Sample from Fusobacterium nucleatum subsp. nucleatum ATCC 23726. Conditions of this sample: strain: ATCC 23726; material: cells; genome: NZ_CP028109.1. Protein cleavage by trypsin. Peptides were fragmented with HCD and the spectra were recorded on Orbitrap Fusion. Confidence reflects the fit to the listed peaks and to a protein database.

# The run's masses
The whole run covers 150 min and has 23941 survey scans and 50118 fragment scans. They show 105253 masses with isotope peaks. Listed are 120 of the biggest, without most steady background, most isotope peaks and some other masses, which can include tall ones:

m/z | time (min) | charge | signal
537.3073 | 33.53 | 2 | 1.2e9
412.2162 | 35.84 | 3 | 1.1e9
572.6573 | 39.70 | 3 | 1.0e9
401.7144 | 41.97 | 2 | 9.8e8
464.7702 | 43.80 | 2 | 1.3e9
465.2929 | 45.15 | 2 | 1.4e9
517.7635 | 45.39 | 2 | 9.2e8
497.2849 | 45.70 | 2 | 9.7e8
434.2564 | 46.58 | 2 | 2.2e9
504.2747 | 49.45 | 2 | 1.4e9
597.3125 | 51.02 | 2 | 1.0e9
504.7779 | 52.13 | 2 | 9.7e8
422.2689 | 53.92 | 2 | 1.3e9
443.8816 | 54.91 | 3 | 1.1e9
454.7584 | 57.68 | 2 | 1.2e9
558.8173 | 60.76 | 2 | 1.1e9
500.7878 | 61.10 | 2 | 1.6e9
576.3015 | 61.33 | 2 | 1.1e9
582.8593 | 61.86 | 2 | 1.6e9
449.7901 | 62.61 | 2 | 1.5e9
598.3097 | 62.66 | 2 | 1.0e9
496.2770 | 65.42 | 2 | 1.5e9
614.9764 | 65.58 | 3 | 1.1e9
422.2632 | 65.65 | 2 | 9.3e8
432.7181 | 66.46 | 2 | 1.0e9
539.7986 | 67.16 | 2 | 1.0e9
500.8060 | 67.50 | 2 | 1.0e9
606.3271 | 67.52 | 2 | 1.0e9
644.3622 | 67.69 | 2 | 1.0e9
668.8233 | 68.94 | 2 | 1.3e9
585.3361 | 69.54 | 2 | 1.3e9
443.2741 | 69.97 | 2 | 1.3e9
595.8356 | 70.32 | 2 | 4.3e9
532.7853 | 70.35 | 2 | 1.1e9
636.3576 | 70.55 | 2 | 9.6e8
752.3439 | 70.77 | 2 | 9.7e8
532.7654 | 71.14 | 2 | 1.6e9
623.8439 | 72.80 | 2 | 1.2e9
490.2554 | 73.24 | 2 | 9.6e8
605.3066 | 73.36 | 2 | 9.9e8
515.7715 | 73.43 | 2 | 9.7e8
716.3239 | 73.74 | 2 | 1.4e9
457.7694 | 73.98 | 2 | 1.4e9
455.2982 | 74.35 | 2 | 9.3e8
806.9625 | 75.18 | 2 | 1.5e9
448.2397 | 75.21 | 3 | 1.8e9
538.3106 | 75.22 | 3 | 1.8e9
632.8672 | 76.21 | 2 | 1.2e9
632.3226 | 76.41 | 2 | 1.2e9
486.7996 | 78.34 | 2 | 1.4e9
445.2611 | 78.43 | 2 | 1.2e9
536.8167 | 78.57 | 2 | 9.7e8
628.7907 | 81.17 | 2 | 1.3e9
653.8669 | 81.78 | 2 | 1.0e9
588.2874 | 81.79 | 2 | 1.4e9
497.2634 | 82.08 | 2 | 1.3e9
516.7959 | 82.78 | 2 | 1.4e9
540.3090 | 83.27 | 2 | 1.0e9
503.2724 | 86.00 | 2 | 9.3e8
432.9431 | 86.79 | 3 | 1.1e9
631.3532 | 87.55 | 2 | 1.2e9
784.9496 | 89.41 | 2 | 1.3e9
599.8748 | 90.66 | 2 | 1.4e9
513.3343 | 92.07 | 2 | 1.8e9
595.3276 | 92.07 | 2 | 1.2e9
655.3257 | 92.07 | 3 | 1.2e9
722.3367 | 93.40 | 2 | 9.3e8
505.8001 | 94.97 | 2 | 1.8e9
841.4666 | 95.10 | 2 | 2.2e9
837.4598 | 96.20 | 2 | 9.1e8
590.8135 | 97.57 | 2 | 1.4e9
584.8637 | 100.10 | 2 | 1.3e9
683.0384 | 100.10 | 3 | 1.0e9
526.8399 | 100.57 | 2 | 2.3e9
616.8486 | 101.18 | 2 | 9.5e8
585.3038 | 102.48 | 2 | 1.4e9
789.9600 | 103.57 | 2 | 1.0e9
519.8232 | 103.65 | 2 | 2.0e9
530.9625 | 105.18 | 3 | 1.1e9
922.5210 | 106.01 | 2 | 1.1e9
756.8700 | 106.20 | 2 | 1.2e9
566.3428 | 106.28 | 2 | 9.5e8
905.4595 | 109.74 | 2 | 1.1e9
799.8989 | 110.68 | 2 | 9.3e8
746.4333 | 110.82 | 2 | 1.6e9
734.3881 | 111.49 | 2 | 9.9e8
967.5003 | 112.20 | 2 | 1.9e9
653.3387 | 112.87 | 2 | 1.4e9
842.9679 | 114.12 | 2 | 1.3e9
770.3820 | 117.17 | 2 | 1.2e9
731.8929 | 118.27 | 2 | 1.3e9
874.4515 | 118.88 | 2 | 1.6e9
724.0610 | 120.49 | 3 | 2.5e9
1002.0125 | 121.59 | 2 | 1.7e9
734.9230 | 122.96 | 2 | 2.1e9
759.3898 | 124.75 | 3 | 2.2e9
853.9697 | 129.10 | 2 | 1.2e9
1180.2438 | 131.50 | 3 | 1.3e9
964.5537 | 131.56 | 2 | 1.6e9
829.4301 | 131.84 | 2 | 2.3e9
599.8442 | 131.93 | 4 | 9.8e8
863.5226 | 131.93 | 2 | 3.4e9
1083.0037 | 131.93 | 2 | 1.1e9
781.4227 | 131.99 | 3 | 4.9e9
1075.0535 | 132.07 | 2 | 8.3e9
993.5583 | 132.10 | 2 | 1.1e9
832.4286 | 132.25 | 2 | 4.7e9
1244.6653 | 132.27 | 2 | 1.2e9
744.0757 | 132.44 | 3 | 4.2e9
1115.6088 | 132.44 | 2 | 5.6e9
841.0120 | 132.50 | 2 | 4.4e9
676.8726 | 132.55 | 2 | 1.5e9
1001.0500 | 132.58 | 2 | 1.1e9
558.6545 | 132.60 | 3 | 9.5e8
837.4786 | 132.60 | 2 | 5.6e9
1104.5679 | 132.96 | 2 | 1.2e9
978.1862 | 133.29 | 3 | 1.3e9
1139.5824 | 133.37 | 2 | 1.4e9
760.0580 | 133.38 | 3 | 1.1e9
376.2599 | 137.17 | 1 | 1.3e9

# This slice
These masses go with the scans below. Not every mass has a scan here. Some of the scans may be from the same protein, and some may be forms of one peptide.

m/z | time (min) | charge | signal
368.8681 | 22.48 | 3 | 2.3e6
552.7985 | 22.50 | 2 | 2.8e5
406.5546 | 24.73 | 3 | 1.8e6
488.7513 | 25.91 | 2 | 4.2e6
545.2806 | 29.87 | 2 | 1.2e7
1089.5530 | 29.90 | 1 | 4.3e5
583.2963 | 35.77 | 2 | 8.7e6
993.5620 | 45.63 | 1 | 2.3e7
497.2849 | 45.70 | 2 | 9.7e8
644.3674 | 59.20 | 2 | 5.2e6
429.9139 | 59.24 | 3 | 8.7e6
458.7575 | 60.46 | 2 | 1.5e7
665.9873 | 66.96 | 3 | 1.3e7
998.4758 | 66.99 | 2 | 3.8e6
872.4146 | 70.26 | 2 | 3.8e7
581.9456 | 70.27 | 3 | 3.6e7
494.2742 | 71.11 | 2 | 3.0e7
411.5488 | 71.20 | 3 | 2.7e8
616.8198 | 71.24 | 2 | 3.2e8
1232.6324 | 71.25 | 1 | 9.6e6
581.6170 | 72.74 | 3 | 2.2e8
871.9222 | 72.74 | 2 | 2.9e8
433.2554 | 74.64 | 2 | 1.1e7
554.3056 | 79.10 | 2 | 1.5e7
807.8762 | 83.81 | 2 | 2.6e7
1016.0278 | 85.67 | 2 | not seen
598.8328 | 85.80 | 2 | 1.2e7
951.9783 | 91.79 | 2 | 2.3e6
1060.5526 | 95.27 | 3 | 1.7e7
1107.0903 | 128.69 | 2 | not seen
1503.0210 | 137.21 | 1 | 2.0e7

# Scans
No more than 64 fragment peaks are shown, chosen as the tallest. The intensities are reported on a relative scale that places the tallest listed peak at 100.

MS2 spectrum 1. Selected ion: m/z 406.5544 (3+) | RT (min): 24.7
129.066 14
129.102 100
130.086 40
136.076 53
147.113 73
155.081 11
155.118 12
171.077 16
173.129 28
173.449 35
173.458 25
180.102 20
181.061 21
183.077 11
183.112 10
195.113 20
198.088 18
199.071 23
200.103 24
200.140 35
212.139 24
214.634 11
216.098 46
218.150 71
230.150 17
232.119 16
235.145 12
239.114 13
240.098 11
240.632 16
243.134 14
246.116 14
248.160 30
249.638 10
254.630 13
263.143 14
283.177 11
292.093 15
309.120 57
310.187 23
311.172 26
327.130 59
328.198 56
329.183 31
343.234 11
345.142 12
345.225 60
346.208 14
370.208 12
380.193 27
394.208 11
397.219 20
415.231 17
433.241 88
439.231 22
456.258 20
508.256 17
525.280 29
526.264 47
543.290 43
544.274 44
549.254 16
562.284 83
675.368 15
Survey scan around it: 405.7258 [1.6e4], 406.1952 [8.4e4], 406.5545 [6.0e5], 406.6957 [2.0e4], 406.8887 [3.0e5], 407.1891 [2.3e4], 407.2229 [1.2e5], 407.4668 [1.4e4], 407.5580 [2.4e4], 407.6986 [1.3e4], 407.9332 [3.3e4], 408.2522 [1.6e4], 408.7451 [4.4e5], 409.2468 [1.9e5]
Proposed sequence: KAQQSLESQAK
Conf.: near certain, 99%
Protein: Outer membrane protein (HMPREF0397_1767, D5REY2)
Matched peaks: 129.102 is y1-18, 130.086 is y1-17, 147.113 is y1, 183.112 is b2-17, 198.088 is internal QS-18, 200.103 is internal AQ, 200.140 is b2, 216.098 is internal QS, 218.150 is y2, 243.134 is internal LE, 263.143 is b5-18^2, 310.187 is b3-18, 311.172 is b3-17, 327.130 is internal ESQ-18, 328.198 is b3, 329.183 is y3-17, 345.142 is internal ESQ, 346.208 is y3, 415.231 is y4-18, 433.241 is y4, 439.231 is b4-17, 456.258 is b4, 525.280 is b5-18, 526.264 is b5-17, 543.290 is b5, 544.274 is y5-18, 562.284 is y5, 675.368 is y6

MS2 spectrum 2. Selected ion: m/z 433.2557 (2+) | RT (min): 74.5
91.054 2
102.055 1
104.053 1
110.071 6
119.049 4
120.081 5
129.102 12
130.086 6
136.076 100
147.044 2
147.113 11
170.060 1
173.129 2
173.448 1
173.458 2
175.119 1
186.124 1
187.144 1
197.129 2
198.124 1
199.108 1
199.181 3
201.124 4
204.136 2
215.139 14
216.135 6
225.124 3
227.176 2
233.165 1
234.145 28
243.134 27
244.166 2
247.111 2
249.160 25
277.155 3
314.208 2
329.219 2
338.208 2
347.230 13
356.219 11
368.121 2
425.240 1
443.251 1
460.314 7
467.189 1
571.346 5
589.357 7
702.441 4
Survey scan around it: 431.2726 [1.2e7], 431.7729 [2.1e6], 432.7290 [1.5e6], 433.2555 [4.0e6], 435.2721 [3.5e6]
Proposed sequence: YLELLSK
Conf.: near certain, 98%
Protein: Fructose-1,6-bisphosphatase class 3 (fbp, Q8RFB5)
Matched peaks: 102.055 is imm(E), 129.102 is y1-18, 130.086 is y1-17, 136.076 is imm(Y), 147.113 is y1, 173.129 is internal LS-28, 199.181 is internal LL-28, 201.124 is internal LS, 215.139 is internal LE-28, 216.135 is y2-18, 225.124 is internal LE-18, 227.176 is internal LL, 234.145 is y2, 243.134 is internal LE, 249.160 is a2, 277.155 is b2, 314.208 is internal LLS, 329.219 is y3-18, 338.208 is internal LEL-18, 347.230 is y3, 356.219 is internal LEL, 443.251 is internal ELLS, 460.314 is y4, 571.346 is y5-18, 589.357 is y5, 702.441 is y6

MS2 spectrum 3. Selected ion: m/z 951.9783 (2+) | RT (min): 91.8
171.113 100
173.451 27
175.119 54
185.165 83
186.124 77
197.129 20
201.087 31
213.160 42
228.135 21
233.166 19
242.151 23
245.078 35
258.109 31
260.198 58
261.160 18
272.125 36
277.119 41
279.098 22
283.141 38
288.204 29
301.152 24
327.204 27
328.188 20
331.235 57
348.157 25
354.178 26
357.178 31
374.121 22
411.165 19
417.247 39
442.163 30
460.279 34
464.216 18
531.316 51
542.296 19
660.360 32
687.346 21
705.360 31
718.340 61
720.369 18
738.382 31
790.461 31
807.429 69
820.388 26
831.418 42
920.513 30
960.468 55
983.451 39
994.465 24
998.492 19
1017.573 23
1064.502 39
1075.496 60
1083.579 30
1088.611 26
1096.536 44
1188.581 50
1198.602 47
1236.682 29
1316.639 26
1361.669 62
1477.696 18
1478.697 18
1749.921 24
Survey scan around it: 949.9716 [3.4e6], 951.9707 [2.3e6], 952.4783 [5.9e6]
Proposed sequence: VAADGKYDYIFEAEALK
Conf.: near certain, 99%
Protein: Outer membrane protein (HMPREF0397_1767, D5REY2)
Matched peaks: 171.113 is b2, 242.151 is b3, 258.109 is internal AAD, 260.198 is y2, 272.125 is internal AEA, 301.152 is internal DGK, 331.235 is y3, 348.157 is internal FEA, 357.178 is b4, 442.163 is internal YDY, 460.279 is y4, 464.216 is internal DGKY, 531.316 is y5, 542.296 is b6, 660.360 is y6, 687.346 is b7-18, 705.360 is b7, 807.429 is y7, 820.388 is b8, 831.418 is y14^2, 920.513 is y8, 983.451 is b9, 1083.579 is y9, 1096.536 is b10, 1198.602 is y10, 1361.669 is y11

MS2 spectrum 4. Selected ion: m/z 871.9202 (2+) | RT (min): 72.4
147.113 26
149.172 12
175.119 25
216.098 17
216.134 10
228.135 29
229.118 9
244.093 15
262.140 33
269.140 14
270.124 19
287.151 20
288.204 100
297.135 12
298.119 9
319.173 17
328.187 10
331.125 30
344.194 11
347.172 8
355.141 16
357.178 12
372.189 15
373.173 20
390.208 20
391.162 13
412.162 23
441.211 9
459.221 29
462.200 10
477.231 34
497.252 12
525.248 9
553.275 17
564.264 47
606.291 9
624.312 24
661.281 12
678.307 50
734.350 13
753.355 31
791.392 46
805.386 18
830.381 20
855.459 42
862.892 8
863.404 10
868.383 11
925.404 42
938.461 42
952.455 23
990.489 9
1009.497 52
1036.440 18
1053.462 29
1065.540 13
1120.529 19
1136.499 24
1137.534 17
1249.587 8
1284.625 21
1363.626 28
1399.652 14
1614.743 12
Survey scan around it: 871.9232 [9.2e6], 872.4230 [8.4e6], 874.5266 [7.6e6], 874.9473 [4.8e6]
Proposed sequence: KSQDFQAFLNSSQDK
Conf.: near certain, 99%
Protein: Outer membrane protein (HMPREF0397_1767, D5REY2)
Matched peaks: 147.113 is y1, 216.098 is internal SQ, 216.134 is b2, 228.135 is internal LN, 244.093 is internal QD, 262.140 is y2, 331.125 is internal SQD, 344.194 is b3, 347.172 is internal FQA, 372.189 is y3-18, 373.173 is y3-17, 391.162 is internal QDF, 441.211 is b4-18, 459.221 is b4, 462.200 is internal DFQA, 477.231 is y4, 564.264 is y5, 606.291 is b5, 661.281 is y6-17, 678.307 is y6, 734.350 is b6, 791.392 is y7, 805.386 is b7, 863.404 is prec-17^2, 938.461 is y8, 952.455 is b8, 1009.497 is y9, 1065.540 is b9, 1120.529 is y10-17, 1249.587 is b11-17, 1284.625 is y11, 1399.652 is y12, 1614.743 is y14
Another precursor seems to contribute: QWGGLM[Oxidation]QGDEAYAGSR (2+, m/z 871.38): 175.119 is y1, 319.173 is y3, 390.208 is y4, 553.275 is y5, 624.312 is y6, 753.355 is y7, 868.383 is y8, 925.404 is y9, 1053.462 is y10

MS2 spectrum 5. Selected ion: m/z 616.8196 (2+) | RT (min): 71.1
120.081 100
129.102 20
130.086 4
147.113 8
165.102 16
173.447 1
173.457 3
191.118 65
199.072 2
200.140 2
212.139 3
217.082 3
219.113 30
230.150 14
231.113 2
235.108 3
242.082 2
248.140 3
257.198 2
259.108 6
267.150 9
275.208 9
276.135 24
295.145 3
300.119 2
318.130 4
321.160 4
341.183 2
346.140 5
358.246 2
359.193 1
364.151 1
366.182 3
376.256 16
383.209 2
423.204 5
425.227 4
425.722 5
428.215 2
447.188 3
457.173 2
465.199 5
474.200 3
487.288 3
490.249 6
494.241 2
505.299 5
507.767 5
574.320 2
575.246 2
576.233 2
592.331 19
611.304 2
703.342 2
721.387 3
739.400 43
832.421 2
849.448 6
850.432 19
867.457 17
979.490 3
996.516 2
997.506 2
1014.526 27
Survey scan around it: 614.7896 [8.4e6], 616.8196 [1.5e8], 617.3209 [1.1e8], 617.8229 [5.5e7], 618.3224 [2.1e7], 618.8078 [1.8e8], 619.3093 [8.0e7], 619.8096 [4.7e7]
Proposed sequence: AFFQFSETKK
Conf.: near certain, 99%
Protein: Outer membrane protein (HMPREF0397_1767, D5REY2)
Matched peaks: 120.081 is imm(F), 129.102 is y1-18, 130.086 is y1-17, 147.113 is y1, 191.118 is a2, 199.072 is internal SE-18, 212.139 is internal TK-18, 217.082 is internal SE, 219.113 is b2, 230.150 is internal TK, 235.108 is internal FS, 248.140 is internal FQ-28, 257.198 is y2-18, 267.150 is internal FF-28, 275.208 is y2, 276.135 is internal FQ, 295.145 is internal FF, 300.119 is internal SET-18, 318.130 is internal SET, 341.183 is internal ETK-18, 346.140 is internal FSE-18, 358.246 is y3-18, 359.193 is internal ETK, 364.151 is internal FSE, 366.182 is b3, 376.256 is y3, 423.204 is internal FFQ, 425.227 is y7-18^2, 425.722 is y7-17^2, 465.199 is internal FSET, 487.288 is y4-18, 494.241 is b4, 505.299 is y4, 507.767 is y8^2, 574.320 is y5-18, 592.331 is y5, 721.387 is y6-18, 739.400 is y6, 849.448 is y7-18, 850.432 is y7-17, 867.457 is y7, 996.516 is y8-18, 997.506 is y8-17, 1014.526 is y8

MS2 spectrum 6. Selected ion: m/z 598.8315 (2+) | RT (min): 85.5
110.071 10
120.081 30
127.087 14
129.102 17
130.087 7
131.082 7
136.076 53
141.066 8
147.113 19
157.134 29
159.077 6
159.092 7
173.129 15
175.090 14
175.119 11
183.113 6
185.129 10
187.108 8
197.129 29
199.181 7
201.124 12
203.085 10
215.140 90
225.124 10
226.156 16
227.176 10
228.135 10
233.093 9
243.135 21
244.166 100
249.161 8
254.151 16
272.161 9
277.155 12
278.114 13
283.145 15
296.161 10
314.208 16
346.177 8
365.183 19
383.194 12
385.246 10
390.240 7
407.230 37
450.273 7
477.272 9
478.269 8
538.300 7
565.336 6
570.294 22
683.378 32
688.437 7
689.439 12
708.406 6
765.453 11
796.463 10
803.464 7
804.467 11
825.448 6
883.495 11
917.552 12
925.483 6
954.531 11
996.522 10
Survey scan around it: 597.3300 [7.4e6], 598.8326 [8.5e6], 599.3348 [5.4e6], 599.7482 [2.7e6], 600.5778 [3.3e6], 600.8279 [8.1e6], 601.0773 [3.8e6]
Proposed sequence: ELASIIYYPK
Conf.: near certain, 99%
Protein: Fructose-1,6-bisphosphatase class 3 (fbp, Q8RFB5)
Matched peaks: 129.102 is y1-18, 130.087 is y1-17, 131.082 is internal AS-28, 136.076 is imm(Y), 141.066 is internal AS-18, 147.113 is y1, 157.134 is internal LA-28, 159.077 is internal AS, 173.129 is internal SI-28, 183.113 is internal SI-18, 185.129 is internal LA, 199.181 is internal II-28, 201.124 is internal SI, 215.140 is a2, 225.124 is b2-18, 226.156 is y2-18, 227.176 is internal II, 243.135 is b2, 244.166 is y2, 249.161 is internal IY-28, 254.151 is internal LAS-18, 272.161 is internal LAS, 277.155 is internal IY, 296.161 is b3-18, 314.208 is internal SII, 383.194 is b4-18, 385.246 is internal LASI, 390.240 is internal IIY, 407.230 is y3, 477.272 is internal SIIY, 570.294 is y4, 683.378 is y5, 796.463 is y6, 883.495 is y7, 954.531 is y8
Another precursor seems to contribute: AMAC[Carbamidomethyl]SLTFGLK (2+, m/z 599.80): 203.085 is b2, 565.336 is y5, 765.453 is y7, 925.483 is y8, 996.522 is y9

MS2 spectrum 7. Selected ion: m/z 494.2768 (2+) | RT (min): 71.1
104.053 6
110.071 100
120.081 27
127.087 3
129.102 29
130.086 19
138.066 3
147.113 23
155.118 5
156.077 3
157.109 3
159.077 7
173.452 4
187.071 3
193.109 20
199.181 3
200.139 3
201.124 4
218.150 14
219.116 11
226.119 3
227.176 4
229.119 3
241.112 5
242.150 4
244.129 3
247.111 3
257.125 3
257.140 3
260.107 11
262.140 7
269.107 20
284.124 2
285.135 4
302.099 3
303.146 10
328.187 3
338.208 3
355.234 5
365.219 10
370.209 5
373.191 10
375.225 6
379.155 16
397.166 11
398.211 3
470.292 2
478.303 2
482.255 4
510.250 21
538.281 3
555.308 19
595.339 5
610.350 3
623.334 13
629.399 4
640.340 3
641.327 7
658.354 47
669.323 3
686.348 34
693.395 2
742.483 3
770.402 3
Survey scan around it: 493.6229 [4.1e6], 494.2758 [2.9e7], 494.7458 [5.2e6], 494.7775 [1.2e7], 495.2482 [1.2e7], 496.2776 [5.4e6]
Proposed sequence: HMQLLFAK
Conf.: near certain, 99%
Protein: Fructose-1,6-bisphosphatase class 3 (fbp, Q8RFB5)
Matched peaks: 104.053 is imm(M), 110.071 is imm(H), 120.081 is imm(F), 129.102 is y1-18, 130.086 is y1-17, 147.113 is y1, 199.181 is internal LL-28, 200.139 is y2-18, 201.124 is y2-17, 218.150 is y2, 227.176 is internal LL, 241.112 is a2, 242.150 is internal QL, 260.107 is internal MQ, 269.107 is b2, 355.234 is internal QLL, 365.219 is y3, 373.191 is internal MQL, 379.155 is b3-18, 397.166 is b3, 478.303 is y4, 482.255 is a4, 510.250 is b4, 595.339 is a5, 623.334 is b5, 770.402 is b6

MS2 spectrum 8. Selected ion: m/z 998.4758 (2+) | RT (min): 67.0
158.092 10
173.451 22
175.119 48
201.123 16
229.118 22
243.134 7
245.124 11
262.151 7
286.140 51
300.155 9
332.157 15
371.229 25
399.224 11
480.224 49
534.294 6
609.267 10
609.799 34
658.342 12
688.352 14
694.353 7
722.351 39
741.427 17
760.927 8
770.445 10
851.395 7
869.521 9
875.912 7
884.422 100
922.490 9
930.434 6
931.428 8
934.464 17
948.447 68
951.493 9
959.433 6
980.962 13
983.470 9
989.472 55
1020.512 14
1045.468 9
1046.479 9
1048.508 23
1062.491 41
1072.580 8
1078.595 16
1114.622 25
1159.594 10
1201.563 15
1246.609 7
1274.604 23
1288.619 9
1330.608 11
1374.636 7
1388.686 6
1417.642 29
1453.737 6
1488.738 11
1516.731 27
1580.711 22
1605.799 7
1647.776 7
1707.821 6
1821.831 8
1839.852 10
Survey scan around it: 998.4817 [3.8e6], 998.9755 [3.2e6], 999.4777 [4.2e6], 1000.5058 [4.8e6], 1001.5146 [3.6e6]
Proposed sequence: VEGLYSERNPELEMSSR
Conf.: near certain, 99%
Protein: Fructose-1,6-bisphosphatase class 3 (fbp, Q8RFB5)
Matched peaks: 158.092 is y1-17, 175.119 is y1, 201.123 is a2, 229.118 is b2, 243.134 is internal EL, 245.124 is y2-17, 262.151 is y2, 286.140 is b3, 300.155 is internal EGL, 332.157 is y3-17, 371.229 is a4, 399.224 is b4, 480.224 is y4, 609.267 is y5, 609.799 is y10^2, 694.353 is b12^2, 722.351 is y6, 851.395 is y7, 875.912 is y15-17^2, 884.422 is y15^2, 930.434 is y8-18, 931.428 is y8-17, 934.464 is b8, 948.447 is y8, 989.472 is prec-18^2, 1020.512 is a9, 1045.468 is y9-17, 1046.479 is y9-17 isotope, 1048.508 is b9, 1062.491 is y9, 1201.563 is y10-17, 1246.609 is a11, 1274.604 is b11, 1330.608 is y11-17, 1417.642 is y12-17, 1488.738 is a13, 1516.731 is b13, 1580.711 is y13-17, 1647.776 is b14, 1821.831 is b16

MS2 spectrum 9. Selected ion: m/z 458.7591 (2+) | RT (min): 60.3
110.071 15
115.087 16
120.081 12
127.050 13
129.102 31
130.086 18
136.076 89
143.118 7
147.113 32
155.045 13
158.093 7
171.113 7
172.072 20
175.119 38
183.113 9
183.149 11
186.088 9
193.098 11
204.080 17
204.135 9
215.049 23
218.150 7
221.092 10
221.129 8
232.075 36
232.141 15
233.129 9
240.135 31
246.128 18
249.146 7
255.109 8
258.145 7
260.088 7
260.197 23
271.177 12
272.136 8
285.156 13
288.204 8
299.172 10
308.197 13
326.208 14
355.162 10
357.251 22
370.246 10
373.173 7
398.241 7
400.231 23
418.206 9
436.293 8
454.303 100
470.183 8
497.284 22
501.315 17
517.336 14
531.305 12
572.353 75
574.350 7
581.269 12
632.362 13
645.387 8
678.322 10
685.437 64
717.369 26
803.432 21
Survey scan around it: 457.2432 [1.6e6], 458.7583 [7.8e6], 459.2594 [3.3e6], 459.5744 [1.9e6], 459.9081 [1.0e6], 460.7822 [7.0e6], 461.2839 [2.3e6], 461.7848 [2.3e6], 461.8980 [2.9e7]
Proposed sequence: AC[Carbamidomethyl]IANVIR
Conf.: very likely, 90%
Protein: Fructose-1,6-bisphosphatase class 3 (fbp, Q8RFB5)
Matched peaks: 158.093 is y1-17, 175.119 is y1, 204.080 is a2, 232.075 is b2, 271.177 is y2-17, 285.156 is internal ANV, 288.204 is y2, 299.172 is internal IAN, 370.246 is y3-17, 398.241 is internal IANV, 501.315 is y4, 572.353 is y5, 685.437 is y6

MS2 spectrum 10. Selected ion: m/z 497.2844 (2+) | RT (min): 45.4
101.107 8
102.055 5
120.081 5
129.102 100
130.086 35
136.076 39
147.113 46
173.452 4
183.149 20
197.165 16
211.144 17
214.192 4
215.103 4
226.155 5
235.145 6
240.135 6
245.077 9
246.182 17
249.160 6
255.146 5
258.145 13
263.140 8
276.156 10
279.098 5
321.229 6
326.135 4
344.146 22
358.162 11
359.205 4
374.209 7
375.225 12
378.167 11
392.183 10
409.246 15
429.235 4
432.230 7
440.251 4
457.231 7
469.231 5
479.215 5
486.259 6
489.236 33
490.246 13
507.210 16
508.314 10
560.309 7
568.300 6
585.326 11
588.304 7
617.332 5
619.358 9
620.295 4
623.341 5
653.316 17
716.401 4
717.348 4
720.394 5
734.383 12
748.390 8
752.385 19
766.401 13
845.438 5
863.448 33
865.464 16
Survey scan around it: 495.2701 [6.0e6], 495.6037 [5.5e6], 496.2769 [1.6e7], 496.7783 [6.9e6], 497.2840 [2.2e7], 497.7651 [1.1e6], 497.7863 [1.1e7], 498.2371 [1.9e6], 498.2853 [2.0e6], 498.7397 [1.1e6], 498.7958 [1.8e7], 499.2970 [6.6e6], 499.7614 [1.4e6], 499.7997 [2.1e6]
Proposed sequence: KIEDVYVK
Conf.: near certain, 99%
Protein: Outer membrane protein (HMPREF0397_1767, D5REY2)
Matched peaks: 101.107 is a1, 102.055 is imm(E), 129.102 is y1-18, 130.086 is y1-17, 136.076 is imm(Y), 147.113 is y1, 214.192 is a2, 246.182 is y2, 326.135 is internal EDV-18, 344.146 is internal EDV, 358.162 is internal IED, 378.167 is internal DVY, 409.246 is y3, 457.231 is internal IEDV, 469.231 is b4-17, 486.259 is b4, 507.210 is internal EDVY, 508.314 is y4, 568.300 is b5-17, 585.326 is b5, 623.341 is y5, 720.394 is a6, 748.390 is b6, 752.385 is y6, 865.464 is y7

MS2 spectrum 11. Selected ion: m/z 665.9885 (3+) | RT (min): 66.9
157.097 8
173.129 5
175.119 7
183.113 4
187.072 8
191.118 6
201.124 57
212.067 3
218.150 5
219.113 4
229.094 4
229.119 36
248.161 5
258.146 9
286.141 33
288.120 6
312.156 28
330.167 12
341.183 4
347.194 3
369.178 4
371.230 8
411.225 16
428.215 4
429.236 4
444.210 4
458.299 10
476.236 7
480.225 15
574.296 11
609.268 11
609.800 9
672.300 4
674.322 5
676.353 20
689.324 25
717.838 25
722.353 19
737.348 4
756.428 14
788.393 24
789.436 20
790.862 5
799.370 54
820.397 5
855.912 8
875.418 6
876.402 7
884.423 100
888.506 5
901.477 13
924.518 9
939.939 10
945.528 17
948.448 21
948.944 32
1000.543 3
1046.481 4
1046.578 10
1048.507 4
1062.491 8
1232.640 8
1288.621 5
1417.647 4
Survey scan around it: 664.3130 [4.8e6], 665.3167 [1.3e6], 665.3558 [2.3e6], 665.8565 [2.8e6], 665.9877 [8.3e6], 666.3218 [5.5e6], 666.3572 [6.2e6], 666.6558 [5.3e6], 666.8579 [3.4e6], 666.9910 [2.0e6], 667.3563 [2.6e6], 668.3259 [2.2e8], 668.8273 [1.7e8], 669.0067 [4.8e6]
The same neutral mass as scan 8, at another charge and at about the same time. Recurring here: scan 8's y1, y4, y5, y6, y8, y9, y10^2 and y15^2.
Proposed sequence: VEGLYSERNPELEMSSR
Conf.: near certain, 99%
Protein: Fructose-1,6-bisphosphatase class 3 (fbp, Q8RFB5)
Matched peaks: 175.119 is y1, 187.072 is internal EG, 201.124 is a2, 229.119 is b2, 258.146 is a3, 286.141 is b3, 480.225 is y4, 609.268 is y5, 609.800 is y10^2, 674.322 is y11^2, 717.838 is y12^2, 722.353 is y6, 790.862 is y13-17^2, 799.370 is y13^2, 855.912 is y14^2, 875.418 is y15-18^2, 884.423 is y15^2, 939.939 is y16-18^2, 948.448 is y8, 948.944 is y16^2, 1048.507 is b9, 1062.491 is y9, 1417.647 is y12-17
Another precursor seems to contribute: DLTVIVDGGGQQK (2+, m/z 665.35): 330.167 is b3, 429.236 is b4, 574.296 is y6, 689.324 is y7, 788.393 is y8, 901.477 is y9, 1000.543 is y10

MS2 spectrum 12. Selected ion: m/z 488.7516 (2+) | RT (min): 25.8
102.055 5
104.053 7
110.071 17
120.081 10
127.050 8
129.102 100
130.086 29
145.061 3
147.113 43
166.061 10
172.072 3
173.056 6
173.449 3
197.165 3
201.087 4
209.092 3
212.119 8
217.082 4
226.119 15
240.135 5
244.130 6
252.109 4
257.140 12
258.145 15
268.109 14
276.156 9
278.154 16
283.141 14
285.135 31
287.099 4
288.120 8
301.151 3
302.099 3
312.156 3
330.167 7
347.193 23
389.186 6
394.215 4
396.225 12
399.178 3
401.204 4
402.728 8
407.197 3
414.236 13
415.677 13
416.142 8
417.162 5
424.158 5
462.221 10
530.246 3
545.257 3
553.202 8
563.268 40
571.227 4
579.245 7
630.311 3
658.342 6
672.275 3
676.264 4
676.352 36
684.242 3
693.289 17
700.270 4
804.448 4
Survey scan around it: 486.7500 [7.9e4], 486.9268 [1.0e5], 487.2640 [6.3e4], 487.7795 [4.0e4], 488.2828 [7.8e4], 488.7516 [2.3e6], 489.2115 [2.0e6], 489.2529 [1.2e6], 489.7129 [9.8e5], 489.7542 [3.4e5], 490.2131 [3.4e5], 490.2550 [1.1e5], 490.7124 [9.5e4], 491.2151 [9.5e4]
Proposed sequence: GDKLTDAEK
Conf.: near certain, 99%
Protein: Outer membrane protein (HMPREF0397_1767, D5REY2)
Matched peaks: 102.055 is imm(E), 129.102 is y1-18, 130.086 is y1-17, 145.061 is a2, 147.113 is y1, 173.056 is b2, 201.087 is internal AE, 217.082 is internal TD, 244.130 is internal DK, 258.145 is b5^2, 276.156 is y2, 283.141 is b3-18, 288.120 is internal TDA, 301.151 is b3, 330.167 is y3-17, 347.193 is y3, 394.215 is y7-17^2, 396.225 is b4-18, 401.204 is internal LTDA, 402.728 is y7^2, 414.236 is b4, 417.162 is internal TDAE, 462.221 is y4, 545.257 is y5-18, 563.268 is y5, 630.311 is b6, 658.342 is y6-18, 676.352 is y6, 804.448 is y7
Another precursor seems to contribute: FHNGDEMK (2+, m/z 489.21): 278.154 is y2, 285.135 is b2, 399.178 is b3, 407.197 is y3, 571.227 is b5, 579.245 is y5, 693.289 is y6, 700.270 is b6

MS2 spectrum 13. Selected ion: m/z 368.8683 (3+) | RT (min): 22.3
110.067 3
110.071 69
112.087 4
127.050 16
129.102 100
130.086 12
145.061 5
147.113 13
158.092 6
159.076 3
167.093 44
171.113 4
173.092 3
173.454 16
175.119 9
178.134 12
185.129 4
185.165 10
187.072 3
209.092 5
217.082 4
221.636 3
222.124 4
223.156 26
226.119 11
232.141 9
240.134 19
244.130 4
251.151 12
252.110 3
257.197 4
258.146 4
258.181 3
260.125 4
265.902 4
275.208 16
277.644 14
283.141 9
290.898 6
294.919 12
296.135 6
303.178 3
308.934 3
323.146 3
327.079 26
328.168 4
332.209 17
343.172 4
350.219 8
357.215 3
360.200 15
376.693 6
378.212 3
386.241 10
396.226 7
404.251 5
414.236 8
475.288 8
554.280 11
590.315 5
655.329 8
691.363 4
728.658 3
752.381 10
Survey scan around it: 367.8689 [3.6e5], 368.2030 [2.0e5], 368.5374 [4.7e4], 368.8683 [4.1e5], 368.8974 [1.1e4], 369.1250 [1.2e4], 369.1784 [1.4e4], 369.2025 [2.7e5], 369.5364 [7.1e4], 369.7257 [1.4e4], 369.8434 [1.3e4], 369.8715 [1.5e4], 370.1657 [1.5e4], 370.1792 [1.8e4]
Against scan 12, this peptide measures about 128.09 Da heavier. The peaks in common include that scan's b4, b5^2 and y1. Shifted by that mass: scan 12's y2 to 404.251 (y3 here), y3 to 475.288 (y4 here), y4 to 590.315 (y5 here), y5 to 691.363 (y6 here).
Proposed sequence: GDKLTDAEKK
Conf.: near certain, 99%
Protein: Outer membrane protein (HMPREF0397_1767, D5REY2)
Matched peaks: 129.102 is y1-18, 130.086 is y1-17, 145.061 is a2, 147.113 is y1, 257.197 is y2-18, 258.146 is b5^2, 258.181 is y2-17, 275.208 is y2, 283.141 is b3-18, 386.241 is y3-18, 396.226 is b4-18, 404.251 is y3, 414.236 is b4, 475.288 is y4, 590.315 is y5, 691.363 is y6

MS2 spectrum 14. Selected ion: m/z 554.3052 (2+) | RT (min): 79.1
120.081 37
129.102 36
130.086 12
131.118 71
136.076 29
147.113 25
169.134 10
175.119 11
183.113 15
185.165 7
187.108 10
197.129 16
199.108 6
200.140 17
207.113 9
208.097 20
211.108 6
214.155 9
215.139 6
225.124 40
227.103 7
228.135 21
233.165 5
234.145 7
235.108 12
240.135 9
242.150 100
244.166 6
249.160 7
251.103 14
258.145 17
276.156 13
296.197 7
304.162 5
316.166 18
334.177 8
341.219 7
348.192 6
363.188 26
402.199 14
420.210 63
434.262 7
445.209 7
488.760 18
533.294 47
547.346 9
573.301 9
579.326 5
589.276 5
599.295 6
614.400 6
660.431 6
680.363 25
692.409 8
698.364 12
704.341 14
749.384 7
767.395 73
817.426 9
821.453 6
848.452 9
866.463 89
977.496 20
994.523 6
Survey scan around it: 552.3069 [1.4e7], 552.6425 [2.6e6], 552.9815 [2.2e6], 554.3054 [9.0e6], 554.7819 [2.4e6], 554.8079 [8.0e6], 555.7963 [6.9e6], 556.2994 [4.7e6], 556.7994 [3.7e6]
Proposed sequence: LQVSFLGSEK
Conf.: near certain, 99%
Protein: a variant or close relative of Fructose-1,6-bisphosphatase class 3 (fbp, Q8RFB5)
Matched peaks: 120.081 is imm(F), 129.102 is y1-18, 130.086 is y1-17, 147.113 is y1, 187.108 is internal VS, 200.140 is internal QV-28, 207.113 is internal SF-28, 214.155 is a2, 225.124 is b2-17, 228.135 is internal QV, 235.108 is internal SF, 242.150 is b2, 258.145 is y2-18, 276.156 is y2, 316.166 is internal VSF-18, 334.177 is internal VSF, 341.219 is b3, 348.192 is internal SFL, 363.188 is y3, 402.199 is y4-18, 420.210 is y4, 488.760 is y9-18^2, 533.294 is y5, 680.363 is y6, 749.384 is y7-18, 767.395 is y7, 848.452 is y8-18, 866.463 is y8, 977.496 is y9-17, 994.523 is y9

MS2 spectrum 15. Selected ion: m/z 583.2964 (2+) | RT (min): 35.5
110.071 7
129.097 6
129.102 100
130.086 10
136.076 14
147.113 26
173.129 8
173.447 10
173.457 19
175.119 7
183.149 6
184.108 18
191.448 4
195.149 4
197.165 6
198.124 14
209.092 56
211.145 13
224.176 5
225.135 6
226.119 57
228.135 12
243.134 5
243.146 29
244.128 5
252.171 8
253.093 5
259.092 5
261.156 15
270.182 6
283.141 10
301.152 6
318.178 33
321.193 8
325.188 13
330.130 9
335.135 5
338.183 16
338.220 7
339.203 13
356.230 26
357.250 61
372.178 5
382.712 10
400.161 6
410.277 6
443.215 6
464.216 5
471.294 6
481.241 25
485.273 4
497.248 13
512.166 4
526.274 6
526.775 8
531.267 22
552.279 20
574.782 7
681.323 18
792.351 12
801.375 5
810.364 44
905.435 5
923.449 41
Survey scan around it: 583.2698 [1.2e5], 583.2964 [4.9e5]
Proposed sequence: NKIEEAYGNK
Conf.: near certain, 99%
Protein: Fructose-1,6-bisphosphatase class 3 (fbp, Q8RFB5)
Matched peaks: 129.102 is y1-18, 130.086 is y1-17, 136.076 is imm(Y), 147.113 is y1, 225.135 is b2-18, 226.119 is b2-17, 243.134 is internal IE, 243.146 is b2, 244.128 is y2-17, 259.092 is internal EE, 261.156 is y2, 301.152 is y3-17, 318.178 is y3, 330.130 is internal EEA, 335.135 is internal YGN, 338.220 is b3-18, 339.203 is b3-17, 356.230 is b3, 372.178 is internal IEE, 443.215 is internal IEEA, 464.216 is y4-17, 481.241 is y4, 485.273 is b4, 526.274 is y9^2, 526.775 is y9^2 isotope, 552.279 is y5, 574.782 is prec-17^2, 681.323 is y6, 792.351 is y7-18, 810.364 is y7, 905.435 is b8, 923.449 is y8

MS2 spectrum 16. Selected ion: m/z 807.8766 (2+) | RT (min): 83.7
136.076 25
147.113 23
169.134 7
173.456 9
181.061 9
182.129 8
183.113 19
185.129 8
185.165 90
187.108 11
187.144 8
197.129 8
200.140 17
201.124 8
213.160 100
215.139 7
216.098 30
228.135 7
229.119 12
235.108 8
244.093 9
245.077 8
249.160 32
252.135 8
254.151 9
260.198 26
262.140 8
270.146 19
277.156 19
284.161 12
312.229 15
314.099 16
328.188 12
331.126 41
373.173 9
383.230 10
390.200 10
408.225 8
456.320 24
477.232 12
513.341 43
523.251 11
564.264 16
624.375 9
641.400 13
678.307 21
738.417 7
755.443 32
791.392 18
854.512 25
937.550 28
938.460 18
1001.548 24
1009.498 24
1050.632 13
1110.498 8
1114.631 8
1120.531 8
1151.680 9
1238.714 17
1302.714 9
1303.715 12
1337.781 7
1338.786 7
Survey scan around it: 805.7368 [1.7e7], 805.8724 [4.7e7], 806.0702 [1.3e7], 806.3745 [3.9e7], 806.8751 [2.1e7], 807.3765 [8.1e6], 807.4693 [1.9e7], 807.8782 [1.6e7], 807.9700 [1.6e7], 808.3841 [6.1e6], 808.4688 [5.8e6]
Relative to scan 4, the neutral mass is about 128.09 Da lighter. Shared peaks include scan 4's y1, y2, y4, y5, y6, y7, y8 and y9. Shifted by that mass: that scan's b4 to 331.126 (b3 here).
Proposed sequence: SQDFQAFLNSSQDK
Conf.: near certain, 99%
Protein: Outer membrane protein (HMPREF0397_1767, D5REY2)
Matched peaks: 147.113 is y1, 216.098 is b2, 262.140 is y2, 314.099 is b3-17, 331.126 is b3, 373.173 is y3-17, 390.200 is y3, 477.232 is y4, 564.264 is y5, 678.307 is y6, 791.392 is y7, 938.460 is y8, 1009.498 is y9, 1120.531 is y10-17
Another precursor seems to contribute: LVVSTIM[Oxidation]VNQGPVLK (2+, m/z 807.47): 213.160 is b2, 260.198 is y2, 312.229 is b3, 456.320 is y4, 513.341 is y5, 641.400 is y6, 755.443 is y7, 854.512 is y8, 1001.548 is y9, 1114.631 is y10, 1302.714 is y12

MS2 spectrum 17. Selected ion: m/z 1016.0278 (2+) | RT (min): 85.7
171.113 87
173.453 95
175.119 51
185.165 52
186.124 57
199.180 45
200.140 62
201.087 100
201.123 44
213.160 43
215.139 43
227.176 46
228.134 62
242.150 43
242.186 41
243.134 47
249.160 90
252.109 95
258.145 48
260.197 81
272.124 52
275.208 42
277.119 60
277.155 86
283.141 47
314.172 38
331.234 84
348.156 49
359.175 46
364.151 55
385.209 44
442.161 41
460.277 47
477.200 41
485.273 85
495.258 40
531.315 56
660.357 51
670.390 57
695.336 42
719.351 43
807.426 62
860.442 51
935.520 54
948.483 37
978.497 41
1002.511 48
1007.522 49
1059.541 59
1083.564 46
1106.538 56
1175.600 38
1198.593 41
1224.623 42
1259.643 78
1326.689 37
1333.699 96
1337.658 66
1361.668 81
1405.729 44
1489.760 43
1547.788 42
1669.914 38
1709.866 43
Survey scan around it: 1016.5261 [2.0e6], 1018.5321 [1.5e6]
Relative to scan 3, the neutral mass is about 128.10 Da heavier. The peaks in common include scan 3's y3, y4, y5, y6, y7, y9, y10 and y11. Shifted by that mass: scan 3's b4 to 485.273 (b5 here), b6 to 670.390 (b7 here), b8 to 948.483 (b9 here), b10 to 1224.623 (b11 here).
Proposed sequence: KVAADGKYDYIFEAEALK
Conf.: near certain, 99%
Protein: Outer membrane protein (HMPREF0397_1767, D5REY2)
Matched peaks: 242.150 is internal VAA, 242.186 is y2-18, 260.197 is y2, 272.124 is internal AEA, 314.172 is internal EAL, 331.234 is y3, 348.156 is internal FEA, 385.209 is internal AEAL, 442.161 is internal YDY, 460.277 is y4, 477.200 is internal FEAE, 485.273 is b5, 531.315 is y5, 660.357 is y6, 670.390 is b7, 807.426 is y7, 948.483 is b9, 1007.522 is prec-17^2, 1083.564 is y9, 1198.593 is y10, 1224.623 is b11, 1361.668 is y11, 1489.760 is y12

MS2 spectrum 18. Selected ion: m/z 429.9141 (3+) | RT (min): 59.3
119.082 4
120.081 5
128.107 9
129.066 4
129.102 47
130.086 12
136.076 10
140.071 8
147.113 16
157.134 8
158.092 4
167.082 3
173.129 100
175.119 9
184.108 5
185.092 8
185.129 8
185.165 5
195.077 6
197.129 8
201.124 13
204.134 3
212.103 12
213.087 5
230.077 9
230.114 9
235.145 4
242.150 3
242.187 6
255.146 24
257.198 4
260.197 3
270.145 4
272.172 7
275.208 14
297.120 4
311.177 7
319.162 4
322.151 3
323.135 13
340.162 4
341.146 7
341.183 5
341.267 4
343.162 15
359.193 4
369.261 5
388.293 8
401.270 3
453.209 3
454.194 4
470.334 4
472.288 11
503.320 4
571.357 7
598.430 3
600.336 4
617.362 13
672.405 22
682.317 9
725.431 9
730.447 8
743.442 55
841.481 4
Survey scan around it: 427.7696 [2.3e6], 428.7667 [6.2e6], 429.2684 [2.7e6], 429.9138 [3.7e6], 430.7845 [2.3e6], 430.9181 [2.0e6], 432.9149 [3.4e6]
Proposed sequence: SIQTQINDLKK
Conf.: near certain, 99%
Protein: Fructose-1,6-bisphosphatase class 3 (fbp, Q8RFB5)
Matched peaks: 129.102 is y1-18, 130.086 is y1-17, 147.113 is y1, 173.129 is a2, 201.124 is b2, 257.198 is y2-18, 275.208 is y2, 343.162 is internal IND, 388.293 is y3, 503.320 is y4, 600.336 is y5-17, 617.362 is y5, 730.447 is y6, 841.481 is y7-17

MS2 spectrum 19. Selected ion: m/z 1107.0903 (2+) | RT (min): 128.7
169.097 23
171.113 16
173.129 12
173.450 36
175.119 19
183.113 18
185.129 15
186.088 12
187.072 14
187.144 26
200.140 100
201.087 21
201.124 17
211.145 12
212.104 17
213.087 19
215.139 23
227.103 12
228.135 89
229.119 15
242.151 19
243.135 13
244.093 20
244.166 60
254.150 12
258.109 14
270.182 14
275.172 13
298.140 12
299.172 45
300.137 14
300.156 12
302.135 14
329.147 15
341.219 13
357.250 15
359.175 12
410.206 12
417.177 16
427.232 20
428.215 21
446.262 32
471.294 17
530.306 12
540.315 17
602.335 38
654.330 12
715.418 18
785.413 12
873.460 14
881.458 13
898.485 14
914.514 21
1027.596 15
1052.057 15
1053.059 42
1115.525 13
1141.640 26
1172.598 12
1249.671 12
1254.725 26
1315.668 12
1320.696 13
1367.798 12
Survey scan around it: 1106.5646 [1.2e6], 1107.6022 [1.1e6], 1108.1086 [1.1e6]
Proposed sequence: NIAETSTEIINLQAIMNLPK
Conf.: very likely, 90%
Protein: Fructose-1,6-bisphosphatase class 3 (fbp, Q8RFB5)
Matched peaks: 200.140 is a2, 228.135 is b2, 244.166 is y2, 299.172 is b3, 302.135 is internal AET, 341.219 is internal IIN, 357.250 is y3, 359.175 is internal IMN, 410.206 is b4-18, 427.232 is internal NLQA, 428.215 is b4, 471.294 is y4, 602.335 is y5, 715.418 is y6, 914.514 is y8, 1027.596 is y9, 1141.640 is y10, 1254.725 is y11, 1367.798 is y12

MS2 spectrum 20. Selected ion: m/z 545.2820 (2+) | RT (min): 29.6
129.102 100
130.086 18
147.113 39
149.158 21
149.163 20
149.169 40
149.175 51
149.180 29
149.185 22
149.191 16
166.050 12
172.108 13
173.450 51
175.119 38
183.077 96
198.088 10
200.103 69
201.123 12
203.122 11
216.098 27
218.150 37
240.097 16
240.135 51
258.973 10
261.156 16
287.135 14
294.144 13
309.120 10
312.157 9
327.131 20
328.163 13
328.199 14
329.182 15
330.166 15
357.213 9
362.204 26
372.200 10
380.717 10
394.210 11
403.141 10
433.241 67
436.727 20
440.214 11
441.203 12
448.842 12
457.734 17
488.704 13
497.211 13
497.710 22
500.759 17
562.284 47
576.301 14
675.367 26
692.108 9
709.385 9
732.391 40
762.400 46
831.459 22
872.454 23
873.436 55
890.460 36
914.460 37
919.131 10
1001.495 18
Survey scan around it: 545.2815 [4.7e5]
Compared with scan 1, this peptide measures about 128.09 Da lighter. Recurring here: that scan's y1, y2, y4, y5 and y6. Moved by the same mass: that scan's b3 to 200.103 (b2 here), b4 to 328.163 (b3 here).
Proposed sequence: AQQSLESQAK
Conf.: near certain, 99%
Protein: Outer membrane protein (HMPREF0397_1767, D5REY2)
Matched peaks: 129.102 is y1-18, 130.086 is y1-17, 147.113 is y1, 172.108 is a2, 183.077 is b2-17, 198.088 is internal QS-18, 200.103 is b2, 201.123 is y2-17, 216.098 is internal QS, 218.150 is y2, 287.135 is internal SQA, 312.157 is internal SLE-18, 328.163 is b3, 328.199 is y3-18, 329.182 is y3-17, 330.166 is internal SLE, 433.241 is y4, 436.727 is y8-18^2, 500.759 is y9-18^2, 562.284 is y5, 675.367 is y6, 762.400 is y7, 872.454 is y8-18, 873.436 is y8-17, 890.460 is y8, 1001.495 is y9-17

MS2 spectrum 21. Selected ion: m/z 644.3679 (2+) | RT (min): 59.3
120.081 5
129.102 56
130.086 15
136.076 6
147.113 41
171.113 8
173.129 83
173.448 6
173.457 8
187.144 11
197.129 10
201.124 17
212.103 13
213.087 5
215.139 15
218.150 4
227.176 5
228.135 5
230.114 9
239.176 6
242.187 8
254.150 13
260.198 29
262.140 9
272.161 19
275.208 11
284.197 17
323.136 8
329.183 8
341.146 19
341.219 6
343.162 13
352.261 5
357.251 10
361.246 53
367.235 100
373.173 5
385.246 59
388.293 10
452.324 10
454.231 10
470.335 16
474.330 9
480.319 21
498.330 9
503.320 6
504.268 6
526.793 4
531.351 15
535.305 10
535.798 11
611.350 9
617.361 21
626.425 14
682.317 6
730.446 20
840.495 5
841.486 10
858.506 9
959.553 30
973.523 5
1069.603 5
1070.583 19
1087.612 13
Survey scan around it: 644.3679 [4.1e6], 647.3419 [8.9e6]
The same neutral mass as scan 18, in a different charge state and at about the same time. The peaks in common include scan 18's b2, y1, y2, y3, y4, y5 and y6.
Proposed sequence: SIQTQINDLKK
Conf.: near certain, 99%
Protein: Fructose-1,6-bisphosphatase class 3 (fbp, Q8RFB5)
Matched peaks: 129.102 is y1-18, 130.086 is y1-17, 147.113 is y1, 173.129 is a2, 201.124 is b2, 275.208 is y2, 329.183 is b3, 343.162 is internal IND, 388.293 is y3, 503.320 is y4, 535.305 is y9-18^2, 535.798 is y9-17^2, 617.361 is y5, 730.446 is y6, 840.495 is y7-18, 841.486 is y7-17, 858.506 is y7, 959.553 is y8, 1069.603 is y9-18, 1070.583 is y9-17, 1087.612 is y9

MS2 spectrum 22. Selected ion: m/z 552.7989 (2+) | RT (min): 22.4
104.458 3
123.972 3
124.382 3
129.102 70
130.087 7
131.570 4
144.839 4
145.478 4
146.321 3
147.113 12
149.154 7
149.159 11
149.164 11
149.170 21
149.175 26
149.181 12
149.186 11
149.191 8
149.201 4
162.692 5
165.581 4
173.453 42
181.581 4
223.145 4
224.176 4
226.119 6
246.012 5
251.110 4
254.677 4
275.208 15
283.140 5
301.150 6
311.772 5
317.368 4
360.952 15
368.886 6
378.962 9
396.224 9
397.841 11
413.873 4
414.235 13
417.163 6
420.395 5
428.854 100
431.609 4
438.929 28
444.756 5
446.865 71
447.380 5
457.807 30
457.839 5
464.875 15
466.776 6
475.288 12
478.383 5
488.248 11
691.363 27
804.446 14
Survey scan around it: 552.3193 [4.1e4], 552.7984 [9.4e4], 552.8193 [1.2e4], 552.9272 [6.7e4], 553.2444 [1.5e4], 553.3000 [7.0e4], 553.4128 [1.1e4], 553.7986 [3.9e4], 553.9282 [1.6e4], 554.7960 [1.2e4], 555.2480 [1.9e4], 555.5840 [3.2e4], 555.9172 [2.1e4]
The same neutral mass as scan 13, in a different charge state and at about the same time. The peaks in common include that scan's b4, y1, y2, y4 and y6.
Proposed sequence: GDKLTDAEKK
Conf.: near certain, 99%
Protein: Outer membrane protein (HMPREF0397_1767, D5REY2)
Matched peaks: 129.102 is y1-18, 130.087 is y1-17, 147.113 is y1, 275.208 is y2, 283.140 is b3-18, 301.150 is b3, 396.224 is b4-18, 414.235 is b4, 466.776 is y8^2, 475.288 is y4, 691.363 is y6, 804.446 is y7

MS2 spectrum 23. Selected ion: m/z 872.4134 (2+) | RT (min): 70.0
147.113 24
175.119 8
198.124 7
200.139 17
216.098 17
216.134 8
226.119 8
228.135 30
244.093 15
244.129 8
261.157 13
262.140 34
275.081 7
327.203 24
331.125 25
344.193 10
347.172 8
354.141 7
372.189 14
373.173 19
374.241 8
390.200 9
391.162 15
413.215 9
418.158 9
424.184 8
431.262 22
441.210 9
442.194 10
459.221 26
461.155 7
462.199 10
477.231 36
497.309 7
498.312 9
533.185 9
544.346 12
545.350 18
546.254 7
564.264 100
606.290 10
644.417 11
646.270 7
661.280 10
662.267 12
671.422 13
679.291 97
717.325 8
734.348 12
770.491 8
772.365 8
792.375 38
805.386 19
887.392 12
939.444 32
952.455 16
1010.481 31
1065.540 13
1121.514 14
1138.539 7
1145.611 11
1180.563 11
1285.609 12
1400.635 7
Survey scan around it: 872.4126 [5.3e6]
Against scan 4, the neutral mass is about 0.99 Da heavier. The peaks in common include that scan's b6, b7, b8, b9, y1, y2, y4 and y5. Shifted by that mass: that scan's y6 to 679.291, y7 to 792.375, y8 to 939.444, y9 to 1010.481, y11 to 1285.609.
Proposed sequence: KSQDFQAFLN[Deamidated]SSQDK
Conf.: near certain, 99%
Protein: Outer membrane protein (HMPREF0397_1767, D5REY2)
Matched peaks: 147.113 is y1, 198.124 is b2-18, 216.098 is internal SQ, 216.134 is b2, 244.093 is internal QD, 244.129 is y2-18, 262.140 is y2, 331.125 is internal SQD, 344.193 is b3, 347.172 is internal FQA, 372.189 is y3-18, 373.173 is y3-17, 390.200 is y3, 391.162 is internal QDF, 418.158 is internal N[Deamidated]SSQ, 441.210 is b4-18, 442.194 is b4-17, 459.221 is b4, 462.199 is internal DFQA, 477.231 is y4, 546.254 is y5-18, 564.264 is y5, 606.290 is b5, 661.280 is y6-18, 662.267 is y6-17, 679.291 is y6, 717.325 is b6-17, 734.348 is b6, 792.375 is y7, 805.386 is b7, 939.444 is y8, 952.455 is b8, 1010.481 is y9, 1065.540 is b9, 1121.514 is y10-17, 1138.539 is y10, 1180.563 is b10, 1285.609 is y11, 1400.635 is y12

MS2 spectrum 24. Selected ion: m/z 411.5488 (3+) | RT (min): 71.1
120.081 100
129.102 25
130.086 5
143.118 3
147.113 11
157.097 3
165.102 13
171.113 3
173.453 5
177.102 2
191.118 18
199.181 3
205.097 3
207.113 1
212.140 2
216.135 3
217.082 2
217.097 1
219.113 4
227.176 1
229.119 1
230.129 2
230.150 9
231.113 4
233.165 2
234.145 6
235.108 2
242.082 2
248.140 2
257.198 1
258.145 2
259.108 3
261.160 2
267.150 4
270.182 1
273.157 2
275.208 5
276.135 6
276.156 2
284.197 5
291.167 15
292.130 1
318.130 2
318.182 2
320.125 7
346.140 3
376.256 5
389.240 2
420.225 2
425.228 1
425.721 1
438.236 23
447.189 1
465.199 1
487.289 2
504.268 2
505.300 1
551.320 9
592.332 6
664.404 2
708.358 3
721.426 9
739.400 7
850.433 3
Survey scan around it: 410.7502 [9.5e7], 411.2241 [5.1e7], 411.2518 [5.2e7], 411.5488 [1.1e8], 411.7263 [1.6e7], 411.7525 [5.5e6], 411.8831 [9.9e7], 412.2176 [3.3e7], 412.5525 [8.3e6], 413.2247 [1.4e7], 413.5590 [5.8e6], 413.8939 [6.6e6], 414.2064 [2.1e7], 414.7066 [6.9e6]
Same neutral mass as scan 5, at another charge and at about the same time. Recurring here: that scan's b2, y1, y2, y3, y4, y5 and y6.
Proposed sequence: AFFQFSETKK
Conf.: near certain, 99%
Protein: Outer membrane protein (HMPREF0397_1767, D5REY2)
Matched peaks: 120.081 is imm(F), 129.102 is y1-18, 130.086 is y1-17, 147.113 is y1, 191.118 is a2, 207.113 is internal FS-28, 212.140 is internal TK-18, 217.082 is internal SE, 217.097 is internal FS-18, 219.113 is b2, 230.150 is internal TK, 235.108 is internal FS, 248.140 is internal FQ-28, 257.198 is y2-18, 275.208 is y2, 276.135 is internal FQ, 318.130 is internal SET, 376.256 is y3, 425.228 is y7-18^2, 425.721 is y7-17^2, 465.199 is internal FSET, 487.289 is y4-18, 505.300 is y4, 592.332 is y5, 739.400 is y6, 850.433 is y7-17

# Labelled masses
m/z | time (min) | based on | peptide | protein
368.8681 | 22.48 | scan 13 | GDKLTDAEKK | Outer membrane protein (D5REY2)
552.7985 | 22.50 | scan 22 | GDKLTDAEKK | Outer membrane protein (D5REY2)
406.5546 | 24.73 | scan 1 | KAQQSLESQAK | Outer membrane protein (D5REY2)
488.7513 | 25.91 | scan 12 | GDKLTDAEK | Outer membrane protein (D5REY2)
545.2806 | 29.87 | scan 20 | AQQSLESQAK | Outer membrane protein (D5REY2)
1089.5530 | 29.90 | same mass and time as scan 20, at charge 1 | AQQSLESQAK | Outer membrane protein (D5REY2)
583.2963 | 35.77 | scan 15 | NKIEEAYGNK | fbp
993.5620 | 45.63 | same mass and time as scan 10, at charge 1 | KIEDVYVK | Outer membrane protein (D5REY2)
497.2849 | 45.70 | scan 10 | KIEDVYVK | Outer membrane protein (D5REY2)
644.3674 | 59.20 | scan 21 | SIQTQINDLKK | fbp
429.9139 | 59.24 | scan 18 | SIQTQINDLKK | fbp
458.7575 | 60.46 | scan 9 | AC[Carbamidomethyl]IANVIR | fbp
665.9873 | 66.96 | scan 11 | VEGLYSERNPELEMSSR | fbp
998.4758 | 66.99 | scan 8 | VEGLYSERNPELEMSSR | fbp
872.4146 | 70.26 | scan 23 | KSQDFQAFLN[Deamidated]SSQDK | Outer membrane protein (D5REY2)
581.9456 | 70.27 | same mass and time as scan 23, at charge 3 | KSQDFQAFLN[Deamidated]SSQDK | Outer membrane protein (D5REY2)
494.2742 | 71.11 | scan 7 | HMQLLFAK | fbp
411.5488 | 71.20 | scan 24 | AFFQFSETKK | Outer membrane protein (D5REY2)
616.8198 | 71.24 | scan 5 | AFFQFSETKK | Outer membrane protein (D5REY2)
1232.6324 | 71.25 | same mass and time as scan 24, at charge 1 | AFFQFSETKK | Outer membrane protein (D5REY2)
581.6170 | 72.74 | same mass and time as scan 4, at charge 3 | KSQDFQAFLNSSQDK | Outer membrane protein (D5REY2)
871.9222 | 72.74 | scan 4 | KSQDFQAFLNSSQDK | Outer membrane protein (D5REY2)
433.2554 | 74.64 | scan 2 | YLELLSK | fbp
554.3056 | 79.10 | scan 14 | LQVSFLGSEK | a variant or close relative of fbp
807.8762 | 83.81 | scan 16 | SQDFQAFLNSSQDK | Outer membrane protein (D5REY2)
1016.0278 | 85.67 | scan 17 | KVAADGKYDYIFEAEALK | Outer membrane protein (D5REY2)
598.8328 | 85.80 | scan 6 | ELASIIYYPK | fbp
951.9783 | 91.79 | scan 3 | VAADGKYDYIFEAEALK | Outer membrane protein (D5REY2)
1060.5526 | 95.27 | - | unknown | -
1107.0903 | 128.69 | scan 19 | NIAETSTEIINLQAIMNLPK | fbp
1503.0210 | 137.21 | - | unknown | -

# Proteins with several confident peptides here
- Scans 1, 3, 4, 5, 10, 12, 13, 16, 17, 20, 22, 23 and 24: 10 peptides of Outer membrane protein (HMPREF0397_1767, D5REY2). These scans cover residues 29-48, 72-81, 86-100, 111-118 and 122-139 of its 157 residues.
- Scans 2, 6, 7, 8, 9, 11, 14, 15, 18, 19 and 21: 9 peptides of Fructose-1,6-bisphosphatase class 3 (fbp, Q8RFB5) or of its close relatives.